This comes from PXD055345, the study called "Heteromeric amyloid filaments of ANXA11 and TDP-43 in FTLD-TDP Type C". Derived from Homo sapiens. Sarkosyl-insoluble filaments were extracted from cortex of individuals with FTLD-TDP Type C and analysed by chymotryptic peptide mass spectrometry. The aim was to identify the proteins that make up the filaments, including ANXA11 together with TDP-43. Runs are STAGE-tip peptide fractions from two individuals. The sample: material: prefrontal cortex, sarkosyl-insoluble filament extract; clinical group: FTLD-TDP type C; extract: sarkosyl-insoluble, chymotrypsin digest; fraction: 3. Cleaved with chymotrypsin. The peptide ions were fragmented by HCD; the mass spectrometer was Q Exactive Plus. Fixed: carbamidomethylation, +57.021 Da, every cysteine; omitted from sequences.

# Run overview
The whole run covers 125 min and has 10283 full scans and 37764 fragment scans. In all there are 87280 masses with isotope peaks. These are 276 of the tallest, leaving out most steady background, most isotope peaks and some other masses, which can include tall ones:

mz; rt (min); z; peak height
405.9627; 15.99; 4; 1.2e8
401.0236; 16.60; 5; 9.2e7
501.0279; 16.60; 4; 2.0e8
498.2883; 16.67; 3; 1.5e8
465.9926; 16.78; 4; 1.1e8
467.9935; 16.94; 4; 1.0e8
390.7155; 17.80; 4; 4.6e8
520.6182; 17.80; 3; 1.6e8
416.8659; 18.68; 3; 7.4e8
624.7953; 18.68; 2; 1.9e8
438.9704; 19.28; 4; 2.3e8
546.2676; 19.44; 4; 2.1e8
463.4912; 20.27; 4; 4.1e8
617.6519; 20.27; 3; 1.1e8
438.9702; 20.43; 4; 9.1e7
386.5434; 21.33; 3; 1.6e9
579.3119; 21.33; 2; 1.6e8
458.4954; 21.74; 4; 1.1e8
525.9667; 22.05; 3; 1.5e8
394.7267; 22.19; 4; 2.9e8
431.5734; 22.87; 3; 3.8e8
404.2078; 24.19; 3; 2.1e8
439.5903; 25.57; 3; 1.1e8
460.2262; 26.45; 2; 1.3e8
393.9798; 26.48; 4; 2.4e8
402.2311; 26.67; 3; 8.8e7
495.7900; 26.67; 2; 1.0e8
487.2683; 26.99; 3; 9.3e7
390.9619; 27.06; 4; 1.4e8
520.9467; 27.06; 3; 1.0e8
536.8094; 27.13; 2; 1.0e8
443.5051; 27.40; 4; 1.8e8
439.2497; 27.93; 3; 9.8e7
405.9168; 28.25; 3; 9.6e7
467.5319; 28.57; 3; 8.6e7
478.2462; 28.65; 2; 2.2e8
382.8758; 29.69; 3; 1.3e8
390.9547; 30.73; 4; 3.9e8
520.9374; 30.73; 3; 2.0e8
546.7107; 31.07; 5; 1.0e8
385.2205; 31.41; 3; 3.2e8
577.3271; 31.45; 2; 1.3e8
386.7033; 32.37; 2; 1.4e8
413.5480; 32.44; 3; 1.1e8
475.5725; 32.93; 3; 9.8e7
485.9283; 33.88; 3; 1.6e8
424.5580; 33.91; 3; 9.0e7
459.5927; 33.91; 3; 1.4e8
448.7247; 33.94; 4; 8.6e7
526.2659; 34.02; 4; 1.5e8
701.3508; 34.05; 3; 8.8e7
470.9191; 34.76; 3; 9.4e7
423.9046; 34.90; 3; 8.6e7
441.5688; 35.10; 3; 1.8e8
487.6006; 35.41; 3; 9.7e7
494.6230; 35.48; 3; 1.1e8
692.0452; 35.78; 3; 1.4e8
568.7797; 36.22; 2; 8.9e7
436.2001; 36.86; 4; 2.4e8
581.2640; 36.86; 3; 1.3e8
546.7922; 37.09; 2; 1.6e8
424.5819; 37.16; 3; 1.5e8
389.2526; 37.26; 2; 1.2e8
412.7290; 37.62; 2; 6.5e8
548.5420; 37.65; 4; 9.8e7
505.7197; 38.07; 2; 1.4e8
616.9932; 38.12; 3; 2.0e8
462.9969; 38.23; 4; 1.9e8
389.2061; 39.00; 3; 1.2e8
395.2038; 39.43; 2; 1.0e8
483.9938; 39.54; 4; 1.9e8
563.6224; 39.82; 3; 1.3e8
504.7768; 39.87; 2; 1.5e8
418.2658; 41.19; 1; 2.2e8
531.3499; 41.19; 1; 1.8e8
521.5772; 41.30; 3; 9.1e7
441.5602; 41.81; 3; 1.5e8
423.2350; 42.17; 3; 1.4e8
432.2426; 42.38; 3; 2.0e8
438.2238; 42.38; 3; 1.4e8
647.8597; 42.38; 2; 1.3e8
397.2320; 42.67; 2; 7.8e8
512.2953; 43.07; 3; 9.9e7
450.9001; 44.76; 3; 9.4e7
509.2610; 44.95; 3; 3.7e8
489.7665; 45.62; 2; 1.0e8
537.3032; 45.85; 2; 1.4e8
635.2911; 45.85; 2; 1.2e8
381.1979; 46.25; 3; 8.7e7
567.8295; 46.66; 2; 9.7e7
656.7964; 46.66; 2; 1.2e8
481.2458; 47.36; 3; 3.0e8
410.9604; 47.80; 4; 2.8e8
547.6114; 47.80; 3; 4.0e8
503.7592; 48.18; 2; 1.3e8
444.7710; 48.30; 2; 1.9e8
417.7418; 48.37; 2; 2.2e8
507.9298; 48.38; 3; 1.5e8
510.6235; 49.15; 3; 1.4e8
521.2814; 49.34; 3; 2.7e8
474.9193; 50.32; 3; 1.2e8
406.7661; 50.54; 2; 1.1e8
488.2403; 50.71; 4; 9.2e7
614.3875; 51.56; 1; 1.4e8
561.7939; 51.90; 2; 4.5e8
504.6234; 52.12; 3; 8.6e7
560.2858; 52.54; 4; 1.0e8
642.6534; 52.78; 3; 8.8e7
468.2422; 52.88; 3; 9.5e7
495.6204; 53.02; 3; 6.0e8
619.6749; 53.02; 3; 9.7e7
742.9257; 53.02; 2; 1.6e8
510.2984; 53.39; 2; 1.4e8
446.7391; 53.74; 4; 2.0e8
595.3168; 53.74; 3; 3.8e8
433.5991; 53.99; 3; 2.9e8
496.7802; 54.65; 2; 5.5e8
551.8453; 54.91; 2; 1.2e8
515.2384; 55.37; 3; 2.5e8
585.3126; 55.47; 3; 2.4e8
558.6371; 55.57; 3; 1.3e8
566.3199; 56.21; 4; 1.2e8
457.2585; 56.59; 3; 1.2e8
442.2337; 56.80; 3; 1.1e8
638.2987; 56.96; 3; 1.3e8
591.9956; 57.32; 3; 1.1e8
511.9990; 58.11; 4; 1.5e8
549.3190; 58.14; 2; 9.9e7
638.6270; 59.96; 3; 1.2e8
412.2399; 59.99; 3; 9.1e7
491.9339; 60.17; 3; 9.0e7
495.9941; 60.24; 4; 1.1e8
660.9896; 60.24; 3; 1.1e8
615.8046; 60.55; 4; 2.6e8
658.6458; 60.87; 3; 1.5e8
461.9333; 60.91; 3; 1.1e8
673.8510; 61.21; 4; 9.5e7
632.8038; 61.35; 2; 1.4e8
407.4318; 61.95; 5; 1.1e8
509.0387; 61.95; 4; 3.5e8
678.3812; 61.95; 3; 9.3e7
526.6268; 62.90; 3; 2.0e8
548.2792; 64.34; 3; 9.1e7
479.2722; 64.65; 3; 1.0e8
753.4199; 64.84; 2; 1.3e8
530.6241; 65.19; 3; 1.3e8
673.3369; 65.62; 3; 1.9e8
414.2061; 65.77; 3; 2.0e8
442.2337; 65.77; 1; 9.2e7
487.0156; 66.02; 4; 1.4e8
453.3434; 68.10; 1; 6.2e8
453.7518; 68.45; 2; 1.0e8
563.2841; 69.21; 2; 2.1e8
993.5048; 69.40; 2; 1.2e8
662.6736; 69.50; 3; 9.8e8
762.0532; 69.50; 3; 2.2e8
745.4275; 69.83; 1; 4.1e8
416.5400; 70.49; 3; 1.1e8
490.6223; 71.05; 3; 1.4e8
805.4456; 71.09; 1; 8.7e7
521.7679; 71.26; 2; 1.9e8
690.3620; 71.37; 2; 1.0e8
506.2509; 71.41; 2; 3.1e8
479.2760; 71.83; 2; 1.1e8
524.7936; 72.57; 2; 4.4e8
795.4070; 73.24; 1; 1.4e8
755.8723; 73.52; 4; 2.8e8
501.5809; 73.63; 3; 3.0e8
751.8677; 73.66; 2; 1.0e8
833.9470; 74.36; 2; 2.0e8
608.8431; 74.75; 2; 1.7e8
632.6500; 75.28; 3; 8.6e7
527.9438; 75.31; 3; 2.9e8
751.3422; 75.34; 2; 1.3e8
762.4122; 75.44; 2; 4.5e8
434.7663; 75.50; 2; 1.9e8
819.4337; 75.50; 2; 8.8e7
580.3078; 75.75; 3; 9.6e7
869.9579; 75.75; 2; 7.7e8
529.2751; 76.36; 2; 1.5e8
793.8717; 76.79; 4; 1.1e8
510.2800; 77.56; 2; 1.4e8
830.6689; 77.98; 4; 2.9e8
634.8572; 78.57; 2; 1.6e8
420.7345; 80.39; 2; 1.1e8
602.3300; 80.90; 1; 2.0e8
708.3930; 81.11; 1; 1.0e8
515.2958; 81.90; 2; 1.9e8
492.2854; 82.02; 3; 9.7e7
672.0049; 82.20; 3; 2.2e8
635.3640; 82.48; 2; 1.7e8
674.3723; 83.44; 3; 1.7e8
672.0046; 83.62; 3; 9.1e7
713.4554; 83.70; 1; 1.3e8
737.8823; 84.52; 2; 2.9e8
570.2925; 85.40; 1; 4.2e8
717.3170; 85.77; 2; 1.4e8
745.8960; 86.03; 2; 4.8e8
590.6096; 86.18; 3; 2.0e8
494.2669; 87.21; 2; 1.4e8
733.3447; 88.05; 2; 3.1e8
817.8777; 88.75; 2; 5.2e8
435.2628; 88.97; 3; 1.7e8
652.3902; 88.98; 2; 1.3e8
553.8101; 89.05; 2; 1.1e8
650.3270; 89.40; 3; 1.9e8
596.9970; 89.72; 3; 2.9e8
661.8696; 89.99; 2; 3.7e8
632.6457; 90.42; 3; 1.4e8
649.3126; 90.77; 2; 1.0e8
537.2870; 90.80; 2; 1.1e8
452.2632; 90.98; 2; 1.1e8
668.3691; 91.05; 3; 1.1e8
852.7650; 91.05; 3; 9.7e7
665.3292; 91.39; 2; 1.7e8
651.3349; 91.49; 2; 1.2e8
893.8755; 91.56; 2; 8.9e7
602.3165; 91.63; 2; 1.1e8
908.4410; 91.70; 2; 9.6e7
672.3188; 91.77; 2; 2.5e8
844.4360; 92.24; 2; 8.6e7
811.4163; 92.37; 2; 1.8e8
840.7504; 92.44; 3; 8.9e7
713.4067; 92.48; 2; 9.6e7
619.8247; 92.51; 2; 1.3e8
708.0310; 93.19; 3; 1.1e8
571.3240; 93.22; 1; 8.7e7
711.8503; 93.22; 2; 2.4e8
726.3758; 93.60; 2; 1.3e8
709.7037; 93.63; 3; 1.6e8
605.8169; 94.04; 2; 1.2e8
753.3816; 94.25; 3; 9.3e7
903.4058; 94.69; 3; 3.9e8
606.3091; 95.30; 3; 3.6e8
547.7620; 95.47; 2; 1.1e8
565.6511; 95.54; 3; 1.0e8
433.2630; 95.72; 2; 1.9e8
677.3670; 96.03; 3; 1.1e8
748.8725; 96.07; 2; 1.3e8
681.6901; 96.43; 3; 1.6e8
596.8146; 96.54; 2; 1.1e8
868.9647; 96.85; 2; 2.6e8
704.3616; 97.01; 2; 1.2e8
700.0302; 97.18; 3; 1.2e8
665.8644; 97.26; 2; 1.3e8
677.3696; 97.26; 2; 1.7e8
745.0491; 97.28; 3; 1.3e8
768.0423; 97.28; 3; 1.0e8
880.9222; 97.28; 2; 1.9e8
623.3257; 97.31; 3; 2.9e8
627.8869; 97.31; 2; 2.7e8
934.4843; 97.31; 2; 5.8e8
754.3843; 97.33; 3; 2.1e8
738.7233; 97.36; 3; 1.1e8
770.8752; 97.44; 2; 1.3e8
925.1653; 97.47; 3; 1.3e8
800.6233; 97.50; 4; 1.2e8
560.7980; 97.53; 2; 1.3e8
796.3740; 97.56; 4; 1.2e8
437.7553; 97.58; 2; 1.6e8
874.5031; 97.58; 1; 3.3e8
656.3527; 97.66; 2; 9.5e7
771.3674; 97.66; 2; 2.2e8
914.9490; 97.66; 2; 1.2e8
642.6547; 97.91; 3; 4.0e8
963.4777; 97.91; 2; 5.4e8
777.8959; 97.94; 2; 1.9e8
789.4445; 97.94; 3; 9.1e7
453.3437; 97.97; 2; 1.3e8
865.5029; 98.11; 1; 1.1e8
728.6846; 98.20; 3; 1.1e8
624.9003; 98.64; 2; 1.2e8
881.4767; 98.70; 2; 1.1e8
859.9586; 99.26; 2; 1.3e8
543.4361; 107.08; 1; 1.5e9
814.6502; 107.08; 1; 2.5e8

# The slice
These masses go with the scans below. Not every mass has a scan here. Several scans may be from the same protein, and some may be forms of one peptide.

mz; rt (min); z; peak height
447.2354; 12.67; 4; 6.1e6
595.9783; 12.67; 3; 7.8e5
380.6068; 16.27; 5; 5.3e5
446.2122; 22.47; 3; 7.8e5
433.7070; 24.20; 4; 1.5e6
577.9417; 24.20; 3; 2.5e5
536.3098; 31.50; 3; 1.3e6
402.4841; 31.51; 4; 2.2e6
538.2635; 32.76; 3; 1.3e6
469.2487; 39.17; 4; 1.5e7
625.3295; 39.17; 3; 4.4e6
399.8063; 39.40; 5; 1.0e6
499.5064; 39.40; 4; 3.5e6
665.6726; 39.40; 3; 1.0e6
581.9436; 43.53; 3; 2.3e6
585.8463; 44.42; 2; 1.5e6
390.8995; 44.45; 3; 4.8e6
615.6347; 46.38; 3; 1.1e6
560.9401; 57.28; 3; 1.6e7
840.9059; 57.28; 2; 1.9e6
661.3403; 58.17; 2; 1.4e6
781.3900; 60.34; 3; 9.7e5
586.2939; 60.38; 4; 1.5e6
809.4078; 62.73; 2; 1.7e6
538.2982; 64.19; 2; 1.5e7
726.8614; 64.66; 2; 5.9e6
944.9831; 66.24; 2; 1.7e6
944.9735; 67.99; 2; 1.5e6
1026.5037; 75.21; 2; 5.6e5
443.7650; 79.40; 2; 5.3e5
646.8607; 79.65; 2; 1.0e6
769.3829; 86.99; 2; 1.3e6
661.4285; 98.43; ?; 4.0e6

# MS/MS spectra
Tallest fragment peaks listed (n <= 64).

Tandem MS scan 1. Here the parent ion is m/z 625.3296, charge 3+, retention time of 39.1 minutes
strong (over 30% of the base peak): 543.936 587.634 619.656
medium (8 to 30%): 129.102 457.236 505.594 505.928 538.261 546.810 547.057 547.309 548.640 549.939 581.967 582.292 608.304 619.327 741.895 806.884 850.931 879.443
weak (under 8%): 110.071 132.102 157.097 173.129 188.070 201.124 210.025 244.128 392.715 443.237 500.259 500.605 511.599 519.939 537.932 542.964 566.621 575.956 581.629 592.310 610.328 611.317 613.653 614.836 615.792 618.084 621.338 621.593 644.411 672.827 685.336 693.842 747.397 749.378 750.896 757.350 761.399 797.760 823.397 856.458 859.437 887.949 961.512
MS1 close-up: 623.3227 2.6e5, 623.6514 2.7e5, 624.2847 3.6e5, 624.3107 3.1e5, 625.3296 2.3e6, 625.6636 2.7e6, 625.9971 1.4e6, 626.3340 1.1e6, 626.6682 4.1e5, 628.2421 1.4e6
Peak assignments: a2 (129.10), y1 (132.10), b2 (157.10), b3 (244.13), b7++ (392.72), b8++ (457.24), y15+++ (592.31), y10-H2O++ (614.84), b11++ (615.79), parent-H2O+++ (619.33), parent-NH3+++ (619.66), y5 (644.41), b12-NH3++ (685.34), b12++ (693.84), y12-NH3++ (741.90), b13-NH3++ (749.38), b14-NH3++ (806.88), y14-NH3++ (850.93), y14++ (859.44), y15-NH3++ (879.44), y15++ (887.95), y8 (961.51)
Top candidate: VGSMPRREGMERKDLL (99%)
Protein: Malate dehydrogenase, cytoplasmic (MDH1, P40925)

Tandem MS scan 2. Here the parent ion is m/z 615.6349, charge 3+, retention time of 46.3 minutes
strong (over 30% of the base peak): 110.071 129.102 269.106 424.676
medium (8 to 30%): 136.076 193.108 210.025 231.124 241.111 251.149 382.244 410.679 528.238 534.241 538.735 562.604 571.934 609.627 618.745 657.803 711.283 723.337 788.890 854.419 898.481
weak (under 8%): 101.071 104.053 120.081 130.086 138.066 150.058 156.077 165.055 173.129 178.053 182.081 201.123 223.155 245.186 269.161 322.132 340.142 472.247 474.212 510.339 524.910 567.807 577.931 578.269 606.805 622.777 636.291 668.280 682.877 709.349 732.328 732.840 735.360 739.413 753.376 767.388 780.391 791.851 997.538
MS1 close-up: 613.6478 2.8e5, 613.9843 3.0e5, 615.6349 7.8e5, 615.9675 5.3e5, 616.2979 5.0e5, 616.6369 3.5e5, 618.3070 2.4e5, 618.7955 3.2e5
Peak assignments: Imm-Q (101.07), Imm-M (104.05), Imm-H (110.07), internal HL-CO (223.16), a2 (241.11), y2 (245.19), internal HL (251.15), b2 (269.11), b3-H2O (322.13), b3 (340.14), y3 (382.24), b8++ (424.68), b9++ (474.21), y4 (510.34), b10++ (538.74), y9++ (567.81), parent-H2O+++ (609.63), b11++ (618.75), b12++ (668.28), y12-NH3++ (709.35), b7 (711.28), b13++ (732.33), y13++ (753.38), y14-NH3++ (780.39), y14++ (788.89), b14-H2O++ (791.85), y15++ (854.42), y7 (898.48)
Top candidate: HMAAQGDHVECVKHLL (99%)
Protein: Ankyrin-2 (ANK2, Q01484)

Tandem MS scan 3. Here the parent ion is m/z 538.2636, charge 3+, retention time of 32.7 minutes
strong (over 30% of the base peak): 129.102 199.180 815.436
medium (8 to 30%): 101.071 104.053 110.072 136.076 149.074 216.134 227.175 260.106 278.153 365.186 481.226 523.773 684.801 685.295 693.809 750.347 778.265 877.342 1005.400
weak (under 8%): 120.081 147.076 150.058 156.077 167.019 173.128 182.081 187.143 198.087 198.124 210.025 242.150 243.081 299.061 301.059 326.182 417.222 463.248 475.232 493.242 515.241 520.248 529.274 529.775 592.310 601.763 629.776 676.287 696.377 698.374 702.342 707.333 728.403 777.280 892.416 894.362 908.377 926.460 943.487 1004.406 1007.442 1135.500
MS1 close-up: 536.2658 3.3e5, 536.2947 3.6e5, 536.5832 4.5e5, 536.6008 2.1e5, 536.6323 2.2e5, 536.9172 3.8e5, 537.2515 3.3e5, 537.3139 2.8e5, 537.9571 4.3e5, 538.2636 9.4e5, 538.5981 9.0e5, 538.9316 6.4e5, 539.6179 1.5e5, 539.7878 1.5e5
Peak assignments: Imm-Q (101.07), Imm-M (104.05), Imm-H (110.07), y1 (150.06), a2 (199.18), b2 (227.18), y2 (278.15), y3 (365.19), y4-H2O (475.23), y4 (493.24), y9++ (515.24), y5 (592.31), y11++ (629.78), y12-H2O++ (684.80), y12-NH3++ (685.30), y12++ (693.81), y6 (707.33), y13++ (750.35), y8 (892.42)
Top candidate: LLQNDHNADVQSKM (99%)
Protein: Ankyrin-2 (ANK2, Q01484)

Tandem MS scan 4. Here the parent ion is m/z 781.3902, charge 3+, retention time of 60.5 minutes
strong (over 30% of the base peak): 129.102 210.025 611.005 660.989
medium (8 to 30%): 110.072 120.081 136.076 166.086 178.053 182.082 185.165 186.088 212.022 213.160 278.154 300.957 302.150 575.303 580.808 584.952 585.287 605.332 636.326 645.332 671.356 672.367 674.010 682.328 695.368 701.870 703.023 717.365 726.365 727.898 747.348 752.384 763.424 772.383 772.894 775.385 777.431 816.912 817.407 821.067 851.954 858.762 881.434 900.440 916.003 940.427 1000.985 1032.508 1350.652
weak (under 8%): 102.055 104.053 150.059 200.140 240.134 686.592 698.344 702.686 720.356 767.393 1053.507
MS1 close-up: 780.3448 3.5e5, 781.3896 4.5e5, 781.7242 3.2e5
Peak assignments: Imm-E (102.06), Imm-M (104.05), Imm-F (120.08), y1 (166.09), b10++ (580.81), b11-H2O++ (636.33), b11++ (645.33), y12-H2O++ (682.33), b12++ (701.87), b6 (747.35), b13++ (752.38), parent-H2O+++ (775.39), b14++ (816.91), b14++ 13C (817.41), b15++ (881.43), y8 (940.43), b17-H2O++ (1000.99), b9 (1032.51), y9 (1053.51)
Top candidate: SREKMDLTAKELTEEKESAF (90%)
Protein: Malate dehydrogenase, cytoplasmic (MDH1, P40925)

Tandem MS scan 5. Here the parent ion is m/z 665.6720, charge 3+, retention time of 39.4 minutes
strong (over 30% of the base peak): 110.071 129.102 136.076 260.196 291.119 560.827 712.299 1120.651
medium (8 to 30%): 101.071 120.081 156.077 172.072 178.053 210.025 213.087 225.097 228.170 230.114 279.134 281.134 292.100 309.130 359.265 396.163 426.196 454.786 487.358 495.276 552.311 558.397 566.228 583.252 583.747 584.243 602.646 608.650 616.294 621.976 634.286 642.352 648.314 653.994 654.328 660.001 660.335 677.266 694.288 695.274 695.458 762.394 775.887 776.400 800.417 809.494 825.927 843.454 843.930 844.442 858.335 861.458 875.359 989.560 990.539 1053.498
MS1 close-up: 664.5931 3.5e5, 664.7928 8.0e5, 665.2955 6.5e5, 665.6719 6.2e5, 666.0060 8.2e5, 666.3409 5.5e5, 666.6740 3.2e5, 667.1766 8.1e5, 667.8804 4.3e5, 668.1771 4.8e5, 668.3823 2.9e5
Peak assignments: Imm-Q (101.07), Imm-H (110.07), Imm-Y (136.08), b2 (172.07), internal PD (213.09), internal HS (225.10), internal KV (228.17), internal TQ (230.11), y2 (260.20), a3 (281.13), b3-H2O (291.12), b3-NH3 (292.10), b3 (309.13), y3 (359.27), b4 (396.16), internal PDVN (426.20), y8++ (454.79), y4 (487.36), y10-NH3++ (552.31), y5 (558.40), y10++ (560.83), b6-H2O (566.23), b6 (584.24), y16+++ (608.65), y11++ (642.35), parent-NH3+++ (660.00), parent-NH3+++ 13C (660.34), b7-H2O (694.29), b7-NH3 (695.27), y6 (695.46), b7 (712.30), y14++ (800.42), y7 (809.49), y15++ (843.93), b8-NH3 (858.34), b8 (875.36), y10 (1120.65)
Top candidate: GNHSSTQYPDVNHAKVKL (99%)
Protein: Malate dehydrogenase, cytoplasmic (MDH1, P40925)

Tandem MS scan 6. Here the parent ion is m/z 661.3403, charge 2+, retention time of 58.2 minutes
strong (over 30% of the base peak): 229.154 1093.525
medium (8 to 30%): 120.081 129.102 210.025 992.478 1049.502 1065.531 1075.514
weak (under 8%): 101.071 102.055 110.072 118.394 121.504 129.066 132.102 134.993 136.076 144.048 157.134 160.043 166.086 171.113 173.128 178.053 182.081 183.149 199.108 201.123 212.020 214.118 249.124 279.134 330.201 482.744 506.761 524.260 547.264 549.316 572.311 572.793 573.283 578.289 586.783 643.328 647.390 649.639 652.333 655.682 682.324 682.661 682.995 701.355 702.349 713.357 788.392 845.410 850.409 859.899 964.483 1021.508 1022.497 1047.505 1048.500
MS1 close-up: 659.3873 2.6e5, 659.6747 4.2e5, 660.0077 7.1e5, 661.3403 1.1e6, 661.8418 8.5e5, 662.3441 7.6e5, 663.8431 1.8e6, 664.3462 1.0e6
Peak assignments: Imm-E (102.06), Imm-F (120.08), y1 (132.10), internal TP-CO (171.11), internal TP (199.11), b2 (214.12), y2 (229.15), internal FT (249.12), y3 (330.20), b10++ (547.26), b5 (572.31), b11-H2O++ (586.78), parent-H2O++ (652.33), b6 (701.36), b7 (788.39), b8 (845.41), a9 (964.48), b9 (992.48), a10 (1065.53), b10-H2O (1075.51), b10 (1093.53)
Top candidate: VNRTTESGFTPL (99%)
Protein: Ankyrin-2 (ANK2, Q01484)

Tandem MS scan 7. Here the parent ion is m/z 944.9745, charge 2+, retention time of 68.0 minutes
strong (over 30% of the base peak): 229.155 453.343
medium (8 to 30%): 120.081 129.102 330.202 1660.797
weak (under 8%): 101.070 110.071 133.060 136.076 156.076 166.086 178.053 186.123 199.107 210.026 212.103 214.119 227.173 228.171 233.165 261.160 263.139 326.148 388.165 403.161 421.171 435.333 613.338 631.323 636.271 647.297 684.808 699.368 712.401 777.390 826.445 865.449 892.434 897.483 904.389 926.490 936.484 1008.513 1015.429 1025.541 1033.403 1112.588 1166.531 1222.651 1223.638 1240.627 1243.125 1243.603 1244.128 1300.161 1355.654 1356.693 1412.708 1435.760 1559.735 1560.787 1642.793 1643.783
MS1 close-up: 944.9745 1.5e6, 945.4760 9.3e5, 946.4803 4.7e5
Peak assignments: Imm-Q (101.07), Imm-F (120.08), internal TP (199.11), b2 (228.17), y2 (229.16), y3 (330.20), internal N[Deamidated]GFT (421.17), b7 (712.40), y7 (777.39), b8 (826.45), b9 (897.48), b10-NH3 (1008.51), b10 (1025.54), b11 (1112.59), b12 (1240.63), b13 (1355.65), b15 (1559.74), b16-H2O (1642.79), b16-NH3 (1643.78), b16 (1660.80)
Top candidate: VKEGANINAQSQN[Deamidated]GFTPL (98%)
Protein: Ankyrin-2 (ANK2, Q01484)

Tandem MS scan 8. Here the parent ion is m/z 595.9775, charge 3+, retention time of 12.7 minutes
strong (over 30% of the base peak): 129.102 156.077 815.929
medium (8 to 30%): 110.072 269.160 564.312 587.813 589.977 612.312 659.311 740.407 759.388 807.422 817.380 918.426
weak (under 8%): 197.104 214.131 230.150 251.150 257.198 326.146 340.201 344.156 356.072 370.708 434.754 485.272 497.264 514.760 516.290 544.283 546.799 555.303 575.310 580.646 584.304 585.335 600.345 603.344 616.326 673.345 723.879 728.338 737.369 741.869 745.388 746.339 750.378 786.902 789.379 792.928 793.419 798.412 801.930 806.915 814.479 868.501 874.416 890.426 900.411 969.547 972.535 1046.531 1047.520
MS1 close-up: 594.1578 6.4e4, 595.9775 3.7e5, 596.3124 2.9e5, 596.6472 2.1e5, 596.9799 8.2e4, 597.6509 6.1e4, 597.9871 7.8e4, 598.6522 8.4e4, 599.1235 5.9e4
Peak assignments: Imm-H (110.07), y1 (156.08), b2-NH3 (197.10), b2 (214.13), internal TK (230.15), y2-H2O (251.15), internal KK (257.20), y2 (269.16), y3 (340.20), internal GNTA (344.16), y7++ (370.71), y8++ (434.75), y9++ (485.27), b11-H2O++ (514.76), a6 (516.29), b6 (544.28), y11-H2O++ (555.30), y11++ (564.31), b12++ (587.81), parent-H2O+++ (589.98), y6 (612.31), b13++ (616.33), b7 (659.31), b14++ (673.35), b8-H2O (728.34), y7 (740.41), b8 (746.34), b16-H2O++ (750.38), b16++ (759.39), y16++ (786.90), b17-H2O++ (806.92), b17-NH3++ (807.42), b17++ (815.93), b9 (817.38), y8 (868.50), b10-H2O (900.41), b10 (918.43), y9 (969.55), b11 (1046.53)
Top candidate: GRGSSVDSATKKGNTALH (99%)
Protein: Ankyrin-2 (ANK2, Q01484)

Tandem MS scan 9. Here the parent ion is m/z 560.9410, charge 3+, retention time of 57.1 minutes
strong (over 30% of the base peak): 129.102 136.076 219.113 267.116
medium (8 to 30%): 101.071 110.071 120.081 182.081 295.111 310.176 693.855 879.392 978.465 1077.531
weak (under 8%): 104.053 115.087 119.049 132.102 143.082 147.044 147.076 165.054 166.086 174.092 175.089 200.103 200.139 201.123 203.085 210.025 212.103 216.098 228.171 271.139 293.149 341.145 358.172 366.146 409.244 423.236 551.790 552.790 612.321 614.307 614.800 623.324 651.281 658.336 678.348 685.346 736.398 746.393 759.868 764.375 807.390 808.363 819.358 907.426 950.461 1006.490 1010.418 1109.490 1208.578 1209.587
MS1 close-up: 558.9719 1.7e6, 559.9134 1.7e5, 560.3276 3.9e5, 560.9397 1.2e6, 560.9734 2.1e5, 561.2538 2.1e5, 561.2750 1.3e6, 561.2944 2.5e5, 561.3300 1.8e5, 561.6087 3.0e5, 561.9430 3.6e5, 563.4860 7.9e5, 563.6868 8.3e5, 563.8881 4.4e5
Peak assignments: Imm-Q (101.07), Imm-M (104.05), Imm-H (110.07), Imm-Y (136.08), y2-NH3++ (147.08), y1 (182.08), a2 (267.12), internal AAQ (271.14), y2-NH3 (293.15), b2 (295.11), y2 (310.18), b3 (366.15), y3 (409.24), y10-NH3++ (614.31), y11++ (658.34), y12-NH3++ (685.35), y12++ (693.86)
Top candidate: YMAAQENHIDVVKY (90%)
Protein: Ankyrin-2 (ANK2, Q01484)

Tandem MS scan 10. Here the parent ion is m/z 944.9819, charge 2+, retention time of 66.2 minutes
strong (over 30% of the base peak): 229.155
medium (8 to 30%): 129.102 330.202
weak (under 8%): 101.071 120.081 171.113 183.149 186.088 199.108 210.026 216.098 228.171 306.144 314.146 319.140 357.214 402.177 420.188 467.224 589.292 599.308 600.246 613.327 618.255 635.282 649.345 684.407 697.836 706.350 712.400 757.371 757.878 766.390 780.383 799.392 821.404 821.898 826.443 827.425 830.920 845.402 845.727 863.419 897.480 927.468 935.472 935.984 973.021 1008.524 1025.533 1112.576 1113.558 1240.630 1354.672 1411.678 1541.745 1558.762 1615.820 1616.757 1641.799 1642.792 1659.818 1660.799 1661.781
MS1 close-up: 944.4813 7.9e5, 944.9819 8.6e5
Peak assignments: Imm-Q (101.07), Imm-F (120.08), internal TP-CO (171.11), internal AN (186.09), internal TP (199.11), internal QS (216.10), b2 (228.17), y2 (229.16), internal GFT (306.14), internal NAQ (314.15), internal NGF (319.14), y3 (330.20), b3 (357.21), internal NGFT (420.19), a7 (684.41), b14-NH3++ (697.84), b14++ (706.35), b7 (712.40), b16-H2O++ (821.40), b16-NH3++ (821.90), b8 (826.44), y8 (863.42), b9 (897.48), parent-H2O++ (935.47), b10 (1025.53), b11 (1112.58), b12 (1240.63), b13 (1354.67), b15-NH3 (1541.75), b15 (1558.76), b16-H2O (1641.80), b16-NH3 (1642.79), b16 (1659.82), y16 (1660.80)
Top candidate: VKEGANINAQSQNGFTPL picked at isotope +1 (99%)
Protein: Ankyrin-2 (ANK2, Q01484)

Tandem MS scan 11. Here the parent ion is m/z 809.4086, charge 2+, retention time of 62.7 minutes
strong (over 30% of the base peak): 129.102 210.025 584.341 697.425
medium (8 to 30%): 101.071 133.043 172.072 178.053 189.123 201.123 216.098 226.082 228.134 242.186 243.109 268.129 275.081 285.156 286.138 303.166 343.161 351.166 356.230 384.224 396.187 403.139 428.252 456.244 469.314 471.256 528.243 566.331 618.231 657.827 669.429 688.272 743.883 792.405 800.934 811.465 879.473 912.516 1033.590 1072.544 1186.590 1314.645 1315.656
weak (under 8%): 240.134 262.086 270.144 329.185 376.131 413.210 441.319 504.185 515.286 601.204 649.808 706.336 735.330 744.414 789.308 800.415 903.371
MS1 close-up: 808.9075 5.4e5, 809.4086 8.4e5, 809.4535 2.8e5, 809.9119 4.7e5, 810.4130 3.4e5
Peak assignments: Imm-Q (101.07), Imm-C(cam) (133.04), y2 (189.12), internal GGI (228.13), b2 (242.19), y3-H2O (285.16), y3-NH3 (286.14), y3 (303.17), internal INT (329.19), internal DIN (343.16), b4 (356.23), internal NTC (376.13), internal CNQ (403.14), a5 (441.32), internal IDIN (456.24), b5 (469.31), internal TCNQ (504.19), y5-NH3 (528.24), b6-H2O (566.33), b6 (584.34), b12++ (657.83), a7 (669.43), y6-NH3 (688.27), b7 (697.43), b13-NH3++ (706.34), b8 (811.47), y8-NH3 (903.37), b9 (912.52), b10 (1072.54), b11 (1186.59), b12 (1314.65), b12 13C (1315.66)
Top candidate: LKGGIDINTCNQNGL picked at isotope +1 (99%)
Protein: Ankyrin-2 (ANK2, Q01484)

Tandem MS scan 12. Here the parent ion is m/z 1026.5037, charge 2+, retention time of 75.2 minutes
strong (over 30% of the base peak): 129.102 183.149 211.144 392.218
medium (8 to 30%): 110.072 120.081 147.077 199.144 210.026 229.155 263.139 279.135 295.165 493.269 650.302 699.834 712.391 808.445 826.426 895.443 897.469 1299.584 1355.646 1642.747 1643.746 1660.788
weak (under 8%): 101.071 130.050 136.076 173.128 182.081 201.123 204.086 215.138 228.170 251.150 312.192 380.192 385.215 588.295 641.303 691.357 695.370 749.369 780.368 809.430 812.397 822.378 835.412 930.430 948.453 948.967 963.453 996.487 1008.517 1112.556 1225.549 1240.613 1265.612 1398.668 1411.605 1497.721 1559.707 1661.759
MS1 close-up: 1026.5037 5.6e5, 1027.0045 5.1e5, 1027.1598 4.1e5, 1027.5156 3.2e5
Relative to scan 7, the neutral mass is about 163.06 Da heavier. Shared peaks include that scan's b2, b7, b8, b9, b12, b13, b15 and b16. Shifted by that mass: scan 7's y2 to 392.22 (y3 here), y3 to 493.27 (y4 here).
Peak assignments: Imm-Q (101.07), Imm-F (120.08), Imm-Y (136.08), y1 (182.08), b2-NH3 (211.14), b2 (228.17), y2 (295.17), internal TPL (312.19), y3 (392.22), y4 (493.27), b7-NH3 (695.37), b7 (712.39), b15++ (780.37), b8-H2O (808.45), b8-NH3 (809.43), y7 (812.40), b16-NH3++ (822.38), b8 (826.43), b9 (897.47), b10-NH3 (1008.52), b11 (1112.56), b12 (1240.61), b13 (1355.65), b15 (1559.71), b16-H2O (1642.75), b16-NH3 (1643.75), b16 (1660.79)
Top candidate: VKEGANINAQSQN[Deamidated]GFTPLY (98%)
Protein: Ankyrin-2 (ANK2, Q01484)

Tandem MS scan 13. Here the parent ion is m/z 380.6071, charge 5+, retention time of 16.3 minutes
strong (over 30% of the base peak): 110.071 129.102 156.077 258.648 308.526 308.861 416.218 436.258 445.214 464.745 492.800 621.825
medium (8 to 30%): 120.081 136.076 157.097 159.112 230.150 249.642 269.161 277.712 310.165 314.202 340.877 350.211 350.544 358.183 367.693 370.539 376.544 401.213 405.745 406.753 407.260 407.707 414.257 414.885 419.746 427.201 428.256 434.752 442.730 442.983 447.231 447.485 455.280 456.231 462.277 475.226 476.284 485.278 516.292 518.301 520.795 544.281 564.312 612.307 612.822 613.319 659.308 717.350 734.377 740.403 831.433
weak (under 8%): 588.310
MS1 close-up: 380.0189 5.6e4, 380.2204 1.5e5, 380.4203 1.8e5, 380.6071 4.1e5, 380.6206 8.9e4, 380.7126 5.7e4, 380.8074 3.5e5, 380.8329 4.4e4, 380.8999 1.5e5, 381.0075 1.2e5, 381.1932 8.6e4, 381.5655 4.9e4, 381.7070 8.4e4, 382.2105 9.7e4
Relative to scan 8, this peptide measures about 113.09 Da heavier. The peaks in common include scan 8's y1, y2, y6, y7, y8++, y9++ and y11++.
Peak assignments: Imm-H (110.07), y1 (156.08), y2 (269.16), internal GRGS (358.18), y11+++ (376.54), internal KGNT (401.21), y12+++ (414.89), y8++ (434.75), y9++ (485.28), y10++ (520.80), b17+++ (544.28), y11++ (564.31), y6 (612.31), y12-H2O++ (612.82), y12-NH3++ (613.32), y12++ (621.83), y7 (740.40)
Top candidate: LGRGSSVDSATKKGNTALH (99%)
Protein: Ankyrin-2 (ANK2, Q01484)

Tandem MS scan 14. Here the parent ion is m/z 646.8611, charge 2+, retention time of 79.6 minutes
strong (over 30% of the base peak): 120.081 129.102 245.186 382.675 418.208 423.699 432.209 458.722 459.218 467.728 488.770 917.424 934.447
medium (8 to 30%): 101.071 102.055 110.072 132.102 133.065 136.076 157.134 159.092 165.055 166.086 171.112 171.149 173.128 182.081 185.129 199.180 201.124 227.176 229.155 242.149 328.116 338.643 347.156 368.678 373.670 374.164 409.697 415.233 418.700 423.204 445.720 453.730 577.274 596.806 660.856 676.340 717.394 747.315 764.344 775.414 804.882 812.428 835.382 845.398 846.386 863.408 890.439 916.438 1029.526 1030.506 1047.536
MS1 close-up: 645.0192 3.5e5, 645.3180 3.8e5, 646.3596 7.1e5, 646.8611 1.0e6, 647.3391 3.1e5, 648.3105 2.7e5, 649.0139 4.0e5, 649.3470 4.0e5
Peak assignments: a1 (101.07), Imm-H (110.07), y1 (132.10), internal AI-CO (157.13), internal AV (171.11), internal AI (185.13), y2-H2O (227.18), internal AVA (242.15), y2 (245.19), b6-NH3++ (338.64), b6++ (347.16), b7-H2O++ (373.67), b7-NH3++ (374.16), b7++ (382.68), b8-H2O++ (423.20), b8-NH3++ (423.70), b8++ (432.21), b9-H2O++ (458.72), b9-NH3++ (459.22), b9++ (467.73), b7-NH3 (747.32), b7 (764.34), b8-H2O (845.40), b8-NH3 (846.39), b8 (863.41), b9-H2O (916.44), b9-NH3 (917.42), b9 (934.45), b10-H2O (1029.53), b10-NH3 (1030.51), b10 (1047.54)
Top candidate: QQGHNQAVAILL picked at isotope +1 (99%)
Protein: Ankyrin-2 (ANK2, Q01484)

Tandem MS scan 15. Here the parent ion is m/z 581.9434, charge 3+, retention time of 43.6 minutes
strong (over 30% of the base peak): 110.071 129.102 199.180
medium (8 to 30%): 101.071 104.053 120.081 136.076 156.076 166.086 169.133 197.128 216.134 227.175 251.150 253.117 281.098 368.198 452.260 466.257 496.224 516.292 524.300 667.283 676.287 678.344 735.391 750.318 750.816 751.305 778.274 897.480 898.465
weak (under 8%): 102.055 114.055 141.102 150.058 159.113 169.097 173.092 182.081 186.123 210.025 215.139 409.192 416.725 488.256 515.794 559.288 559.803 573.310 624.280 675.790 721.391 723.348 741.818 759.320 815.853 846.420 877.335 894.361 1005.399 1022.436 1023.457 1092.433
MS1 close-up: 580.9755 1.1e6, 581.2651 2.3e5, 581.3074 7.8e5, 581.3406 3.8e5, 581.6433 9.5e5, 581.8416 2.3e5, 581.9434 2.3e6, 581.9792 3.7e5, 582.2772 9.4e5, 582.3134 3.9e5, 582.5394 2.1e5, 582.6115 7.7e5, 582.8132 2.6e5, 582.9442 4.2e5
Compared with scan 3, the neutral mass is about 131.04 Da heavier. Shared peaks include scan 3's b2 and y1. Moved by the same mass: scan 3's y2 to 409.19 (y3 here), y3 to 496.22 (y4 here), y4 to 624.28 (y5 here), y5 to 723.35 (y6 here), y8 to 1023.46 (y9 here).
Peak assignments: Imm-Q (101.07), Imm-M (104.05), Imm-H (110.07), y1 (150.06), a2 (199.18), b2 (227.18), y2 (281.10), y3 (409.19), y4 (496.22), y5 (624.28), y6 (723.35), y13-H2O++ (750.32), y13-NH3++ (750.82), y13++ (759.32), y9 (1023.46)
Top candidate: LLQNDHNADVQSKMM (99%)
Protein: Ankyrin-2 (ANK2, Q01484)

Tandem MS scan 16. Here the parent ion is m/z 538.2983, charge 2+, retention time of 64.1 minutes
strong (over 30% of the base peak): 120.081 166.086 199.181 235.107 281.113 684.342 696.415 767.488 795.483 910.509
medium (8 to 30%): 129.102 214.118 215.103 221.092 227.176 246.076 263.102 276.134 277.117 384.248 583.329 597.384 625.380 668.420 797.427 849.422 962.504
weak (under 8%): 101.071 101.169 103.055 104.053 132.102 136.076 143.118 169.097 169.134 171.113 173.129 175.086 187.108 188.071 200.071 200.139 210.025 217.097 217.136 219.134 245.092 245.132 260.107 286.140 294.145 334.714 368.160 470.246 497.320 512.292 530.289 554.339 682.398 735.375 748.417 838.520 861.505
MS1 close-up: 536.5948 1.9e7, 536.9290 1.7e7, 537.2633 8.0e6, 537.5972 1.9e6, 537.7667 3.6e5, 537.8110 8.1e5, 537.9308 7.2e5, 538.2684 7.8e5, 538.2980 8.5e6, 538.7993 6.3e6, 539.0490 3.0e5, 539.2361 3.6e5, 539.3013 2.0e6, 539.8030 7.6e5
Peak assignments: Imm-F (120.08), internal AV-CO (143.12), y1 (166.09), internal AV (171.11), internal VD-CO (187.11), a2 (199.18), internal VD (215.10), b2 (227.18), y2-H2O (263.10), y2 (281.11), internal AVD (286.14), b4 (497.32), b5 (554.34), a6 (597.38), b6 (625.38), a7 (668.42), b7 (696.42), y7 (735.38), a8 (767.49), b8 (795.48), y8 (849.42), b9 (910.51), y9 (962.50)
Top candidate: LLNRGAAVDF (99%)
Protein: Ankyrin-2 (ANK2, Q01484)

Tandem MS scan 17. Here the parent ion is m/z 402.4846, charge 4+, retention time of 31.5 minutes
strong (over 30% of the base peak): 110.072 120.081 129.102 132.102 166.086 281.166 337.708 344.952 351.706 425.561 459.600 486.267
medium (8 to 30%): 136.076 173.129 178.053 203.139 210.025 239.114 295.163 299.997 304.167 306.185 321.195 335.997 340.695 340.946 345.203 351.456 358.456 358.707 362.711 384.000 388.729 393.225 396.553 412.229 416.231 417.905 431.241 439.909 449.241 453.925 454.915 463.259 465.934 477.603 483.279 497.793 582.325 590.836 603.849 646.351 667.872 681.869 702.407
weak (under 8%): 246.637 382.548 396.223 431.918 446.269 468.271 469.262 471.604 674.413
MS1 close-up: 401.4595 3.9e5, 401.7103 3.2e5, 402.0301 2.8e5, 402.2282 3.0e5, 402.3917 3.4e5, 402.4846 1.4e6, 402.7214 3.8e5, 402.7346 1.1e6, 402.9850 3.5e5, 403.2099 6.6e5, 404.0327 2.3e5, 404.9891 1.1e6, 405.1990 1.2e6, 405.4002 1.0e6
Peak assignments: Imm-H (110.07), y1 (132.10), y2 (203.14), b11+++ (431.24), b4 (486.27), b10++ (582.33), b11++ (646.35)
Top candidate: TRLDHNRAKAQIAL (90%)
Protein: Malate dehydrogenase, cytoplasmic (MDH1, P40925)

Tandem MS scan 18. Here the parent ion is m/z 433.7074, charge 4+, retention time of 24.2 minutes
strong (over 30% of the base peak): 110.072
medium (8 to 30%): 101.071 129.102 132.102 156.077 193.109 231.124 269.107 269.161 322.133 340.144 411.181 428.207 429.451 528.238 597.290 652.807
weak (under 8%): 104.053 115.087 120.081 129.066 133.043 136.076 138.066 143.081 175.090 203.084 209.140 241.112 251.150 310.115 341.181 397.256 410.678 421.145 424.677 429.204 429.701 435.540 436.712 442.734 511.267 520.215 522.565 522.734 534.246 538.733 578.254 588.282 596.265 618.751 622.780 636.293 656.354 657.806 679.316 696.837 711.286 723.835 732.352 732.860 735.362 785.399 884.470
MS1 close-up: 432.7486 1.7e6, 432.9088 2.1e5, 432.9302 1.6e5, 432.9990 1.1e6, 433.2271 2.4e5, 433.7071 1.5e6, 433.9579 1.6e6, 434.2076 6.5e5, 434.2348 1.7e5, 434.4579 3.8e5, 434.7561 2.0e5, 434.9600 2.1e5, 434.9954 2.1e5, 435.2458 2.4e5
Compared with scan 2, the neutral mass is about 113.08 Da lighter. Recurring here: scan 2's b2, b3, b7, b8++, b10++ and b11++. Shifted by that mass, divided by the ion's charge: that scan's y2 to 132.10 (y1 here), y3 to 269.16 (y2 here), y4 to 397.26 (y3 here), y7 to 785.40 (y6 here), y9++ to 511.27 (y8++ here).
Peak assignments: Imm-Q (101.07), Imm-M (104.05), Imm-H (110.07), internal AA-CO (115.09), y1 (132.10), Imm-C(cam) (133.04), internal AA (143.08), internal MA-CO (175.09), internal MA (203.08), a2 (241.11), y2-H2O (251.15), b2 (269.11), y2 (269.16), internal GDH (310.12), b3-H2O (322.13), b3 (340.14), y8+++ (341.18), y3 (397.26), b4 (411.18), b8++ (424.68), parent-H2O++++ (429.20), parent-NH3++++ (429.45), parent-NH3++++ 13C (429.70), y7++ (442.73), y8++ (511.27), b14+++ (534.25), b10++ (538.73), b6-H2O (578.25), y10-H2O++ (588.28), b6 (596.27), y10++ (597.29), b11++ (618.75), y11-NH3++ (652.81), y5 (656.35), y12++ (696.84), b7 (711.29), y13-NH3++ (723.84), y13++ (732.35), y6 (785.40), y7 (884.47)
Top candidate: HMAAQGDHVECVKHL (99%)
Protein: Ankyrin-2 (ANK2, Q01484)

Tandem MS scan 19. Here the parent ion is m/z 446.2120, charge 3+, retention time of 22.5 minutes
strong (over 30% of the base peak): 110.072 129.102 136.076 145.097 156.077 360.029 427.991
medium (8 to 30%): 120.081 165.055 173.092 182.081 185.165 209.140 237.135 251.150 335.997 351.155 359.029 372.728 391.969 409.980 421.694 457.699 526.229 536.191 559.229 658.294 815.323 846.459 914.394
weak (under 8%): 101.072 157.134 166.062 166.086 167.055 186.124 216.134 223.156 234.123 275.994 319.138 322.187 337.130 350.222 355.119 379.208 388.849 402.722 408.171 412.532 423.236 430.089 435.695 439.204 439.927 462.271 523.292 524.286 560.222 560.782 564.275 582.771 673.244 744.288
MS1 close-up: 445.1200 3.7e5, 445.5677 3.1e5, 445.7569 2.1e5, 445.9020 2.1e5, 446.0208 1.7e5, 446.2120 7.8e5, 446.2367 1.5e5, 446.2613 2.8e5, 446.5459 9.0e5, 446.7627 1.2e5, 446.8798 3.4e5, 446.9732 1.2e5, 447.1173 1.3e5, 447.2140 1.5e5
Peak assignments: Imm-H (110.07), Imm-Y (136.08), a2 (145.10), b2 (173.09), y1 (182.08), y2 (319.14), internal ALH (322.19), y5++ (337.13), y9+++ (351.16), internal HCG (355.12), internal HVAA (379.21), y10+++ (388.85), y7++ (408.17), y11+++ (412.53), b4 (423.24), y8++ (457.70), y9++ (526.23), y4 (536.19), y10++ (582.77), y5 (673.24), y6 (744.29), y7 (815.32), y8 (914.39)
Top candidate: TALHVAAHCGHY (99%)
Protein: Ankyrin-2 (ANK2, Q01484) (or a close relative)

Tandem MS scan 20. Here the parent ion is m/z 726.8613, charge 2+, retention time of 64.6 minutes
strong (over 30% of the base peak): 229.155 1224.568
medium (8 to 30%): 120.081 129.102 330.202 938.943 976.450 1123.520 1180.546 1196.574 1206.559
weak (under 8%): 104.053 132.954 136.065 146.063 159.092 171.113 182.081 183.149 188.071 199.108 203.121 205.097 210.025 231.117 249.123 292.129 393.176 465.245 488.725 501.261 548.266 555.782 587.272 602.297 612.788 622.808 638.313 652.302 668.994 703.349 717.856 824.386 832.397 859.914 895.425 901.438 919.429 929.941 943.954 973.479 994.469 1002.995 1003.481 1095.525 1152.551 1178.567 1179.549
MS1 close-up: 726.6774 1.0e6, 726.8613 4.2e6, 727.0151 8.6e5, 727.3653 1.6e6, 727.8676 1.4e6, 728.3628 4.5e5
Relative to scan 6, the neutral mass is about 131.04 Da heavier. The peaks in common include scan 6's y2 and y3. Shifted by that mass: that scan's b5 to 703.35 (b6 here), b6 to 832.40 (b7 here), b7 to 919.43 (b8 here), b8 to 976.45 (b9 here), b9 to 1123.52 (b10 here).
Peak assignments: Imm-M (104.05), Imm-F (120.08), internal TP-CO (171.11), internal TP (199.11), a2 (203.12), internal GF (205.10), y2 (229.16), b2 (231.12), internal FT (249.12), internal SGF (292.13), y3 (330.20), internal SGFT (393.18), b9++ (488.73), b4 (501.26), b11++ (612.79), b12-H2O++ (652.30), b6 (703.35), parent-H2O++ (717.86), b7 (832.40), b8 (919.43), b9 (976.45), a10 (1095.53), b10 (1123.52), a11 (1196.57), b11-H2O (1206.56), b11 (1224.57)
Top candidate: MVNRTTESGFTPL (99%)
Protein: Ankyrin-2 (ANK2, Q01484)

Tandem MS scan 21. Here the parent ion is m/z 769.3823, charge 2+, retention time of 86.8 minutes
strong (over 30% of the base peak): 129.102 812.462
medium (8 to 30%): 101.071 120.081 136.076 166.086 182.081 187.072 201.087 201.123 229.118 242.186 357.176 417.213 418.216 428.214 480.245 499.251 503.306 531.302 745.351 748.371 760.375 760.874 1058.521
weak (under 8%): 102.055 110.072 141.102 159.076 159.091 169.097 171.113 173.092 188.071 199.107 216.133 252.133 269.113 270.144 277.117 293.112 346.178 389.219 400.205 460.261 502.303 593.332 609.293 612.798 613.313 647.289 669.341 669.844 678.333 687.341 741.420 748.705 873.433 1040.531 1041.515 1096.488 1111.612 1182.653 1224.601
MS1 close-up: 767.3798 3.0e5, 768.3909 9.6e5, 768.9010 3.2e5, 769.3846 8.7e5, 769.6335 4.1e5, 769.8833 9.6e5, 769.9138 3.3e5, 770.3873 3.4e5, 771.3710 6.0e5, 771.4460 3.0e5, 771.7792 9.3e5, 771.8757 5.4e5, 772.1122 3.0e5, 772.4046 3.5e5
Peak assignments: a1 (102.06), Imm-F (120.08), Imm-W (159.09), y1 (166.09), a2 (173.09), b2 (201.09), y2-H2O (277.12), y4 (480.25), y5 (593.33), y10++ (612.80), b11-H2O++ (613.31), y11++ (669.34), y11++ 13C (669.84), b12-NH3++ (678.33), parent-H2O++ (760.38), parent-NH3++ (760.87), b9 (1058.52), y9 (1096.49), y10 (1224.60)
Top candidate: EALKDDSWLKGEF (99%)
Protein: Malate dehydrogenase, cytoplasmic (MDH1, P40925)

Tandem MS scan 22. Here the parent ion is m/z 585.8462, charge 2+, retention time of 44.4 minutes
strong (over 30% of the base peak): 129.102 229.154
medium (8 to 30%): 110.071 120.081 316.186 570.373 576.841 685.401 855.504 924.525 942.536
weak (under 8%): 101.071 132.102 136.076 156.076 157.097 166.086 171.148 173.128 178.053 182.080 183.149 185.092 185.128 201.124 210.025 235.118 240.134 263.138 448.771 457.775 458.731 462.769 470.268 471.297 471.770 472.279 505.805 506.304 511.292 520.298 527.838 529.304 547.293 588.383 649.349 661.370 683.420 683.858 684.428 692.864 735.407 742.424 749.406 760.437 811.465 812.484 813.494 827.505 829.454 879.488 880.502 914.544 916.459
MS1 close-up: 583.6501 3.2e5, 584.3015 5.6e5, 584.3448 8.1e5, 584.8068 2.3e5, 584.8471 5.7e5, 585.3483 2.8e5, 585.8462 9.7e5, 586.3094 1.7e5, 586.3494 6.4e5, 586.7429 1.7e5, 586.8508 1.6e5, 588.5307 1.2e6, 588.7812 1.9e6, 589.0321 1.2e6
Peak assignments: y1 (132.10), internal SP-CO (157.10), internal LS-CO (173.13), internal SP (185.09), b2 (185.13), internal LS (201.12), y2 (229.15), y3 (316.19), b9-H2O++ (462.77), b9++ (471.77), b10-H2O++ (511.29), b10++ (520.30), y10++ (529.30), b5 (570.37), parent-H2O++ (576.84), b6 (685.40), b7 (742.42), a8 (827.51), b8 (855.50), a9 (914.54), b9-H2O (924.53), b9 (942.54)
Top candidate: LARTKN[Deamidated]GLSPL (99%)
Protein: Ankyrin-2 (ANK2, Q01484)

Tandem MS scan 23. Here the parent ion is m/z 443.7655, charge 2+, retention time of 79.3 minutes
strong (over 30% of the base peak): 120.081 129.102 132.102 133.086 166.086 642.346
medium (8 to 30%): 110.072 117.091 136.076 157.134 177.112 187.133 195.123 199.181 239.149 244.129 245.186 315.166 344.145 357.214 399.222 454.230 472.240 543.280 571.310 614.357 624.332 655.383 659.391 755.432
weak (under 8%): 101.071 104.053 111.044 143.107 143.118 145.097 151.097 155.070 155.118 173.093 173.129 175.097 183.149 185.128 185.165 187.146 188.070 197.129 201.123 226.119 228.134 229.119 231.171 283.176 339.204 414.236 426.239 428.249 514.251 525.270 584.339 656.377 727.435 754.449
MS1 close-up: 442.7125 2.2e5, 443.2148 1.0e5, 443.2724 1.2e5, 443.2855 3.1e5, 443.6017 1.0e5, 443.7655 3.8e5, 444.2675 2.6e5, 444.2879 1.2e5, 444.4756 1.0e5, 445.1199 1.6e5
Peak assignments: y1 (132.10), b2-H2O (226.12), b2 (244.13), y2 (245.19), b3-H2O (339.20), internal DLD (344.15), b3 (357.21), internal LDVA (399.22), b4-H2O (454.23), b4 (472.24), b5 (571.31), b6-H2O (624.33), b6 (642.35), a7 (727.44), b7 (755.43)
Top candidate: KDLDVAIL (98%)
Protein: Malate dehydrogenase, cytoplasmic (MDH1, P40925)

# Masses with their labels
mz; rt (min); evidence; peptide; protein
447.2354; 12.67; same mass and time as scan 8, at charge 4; GRGSSVDSATKKGNTALH; ANK2
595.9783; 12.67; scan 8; GRGSSVDSATKKGNTALH; ANK2
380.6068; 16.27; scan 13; LGRGSSVDSATKKGNTALH; ANK2
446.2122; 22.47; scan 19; TALHVAAHCGHY; ANK2 (or a close relative)
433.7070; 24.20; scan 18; HMAAQGDHVECVKHL; ANK2
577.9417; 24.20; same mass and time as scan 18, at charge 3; HMAAQGDHVECVKHL; ANK2
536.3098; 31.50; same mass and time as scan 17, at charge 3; TRLDHNRAKAQIAL; MDH1
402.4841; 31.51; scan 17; TRLDHNRAKAQIAL; MDH1
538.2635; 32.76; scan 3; LLQNDHNADVQSKM; ANK2
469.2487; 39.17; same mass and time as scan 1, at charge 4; VGSMPRREGMERKDLL; MDH1
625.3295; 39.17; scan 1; VGSMPRREGMERKDLL; MDH1
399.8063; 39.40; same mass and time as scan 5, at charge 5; GNHSSTQYPDVNHAKVKL; MDH1
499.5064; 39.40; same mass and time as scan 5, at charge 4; GNHSSTQYPDVNHAKVKL; MDH1
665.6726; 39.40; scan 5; GNHSSTQYPDVNHAKVKL; MDH1
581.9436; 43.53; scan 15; LLQNDHNADVQSKMM; ANK2
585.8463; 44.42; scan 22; LARTKN[Deamidated]GLSPL; ANK2
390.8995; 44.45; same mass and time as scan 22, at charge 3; LARTKN[Deamidated]GLSPL; ANK2
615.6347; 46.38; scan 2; HMAAQGDHVECVKHLL; ANK2
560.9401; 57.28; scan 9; YMAAQENHIDVVKY; ANK2
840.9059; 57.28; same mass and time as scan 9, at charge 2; YMAAQENHIDVVKY; ANK2
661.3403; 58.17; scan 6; VNRTTESGFTPL; ANK2
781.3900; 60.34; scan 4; SREKMDLTAKELTEEKESAF; MDH1
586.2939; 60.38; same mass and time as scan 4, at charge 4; SREKMDLTAKELTEEKESAF; MDH1
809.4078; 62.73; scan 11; LKGGIDINTCNQNGL picked at isotope +1; ANK2
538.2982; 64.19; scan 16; LLNRGAAVDF; ANK2
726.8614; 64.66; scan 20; MVNRTTESGFTPL; ANK2
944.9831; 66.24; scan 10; VKEGANINAQSQNGFTPL picked at isotope +1; ANK2
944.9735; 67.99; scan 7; VKEGANINAQSQN[Deamidated]GFTPL; ANK2
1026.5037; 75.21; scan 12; VKEGANINAQSQN[Deamidated]GFTPLY; ANK2
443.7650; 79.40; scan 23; KDLDVAIL; MDH1
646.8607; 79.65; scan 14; QQGHNQAVAILL picked at isotope +1; ANK2
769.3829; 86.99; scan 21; EALKDDSWLKGEF; MDH1
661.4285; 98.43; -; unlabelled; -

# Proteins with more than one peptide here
- Scans 1, 4, 5, 17, 21 and 23: 6 peptides of Malate dehydrogenase, cytoplasmic (MDH1, P40925). These scans cover residues 79-102, 156-169, 185-202, 211-223 and 309-328 of its 334 residues.
- Scans 2, 3, 6, 7, 8, 9, 10, 11, 12, 13, 14, 15, 16, 18, 19, 20 and 22: 16 peptides of Ankyrin-2 (ANK2, Q01484). These scans cover residues 51-65, 84-102, 117-148, 172-183, 211-237, 252-261, 326-352 and 367-378 of its 3957 residues. 1 of the peptides could also come from a close relative.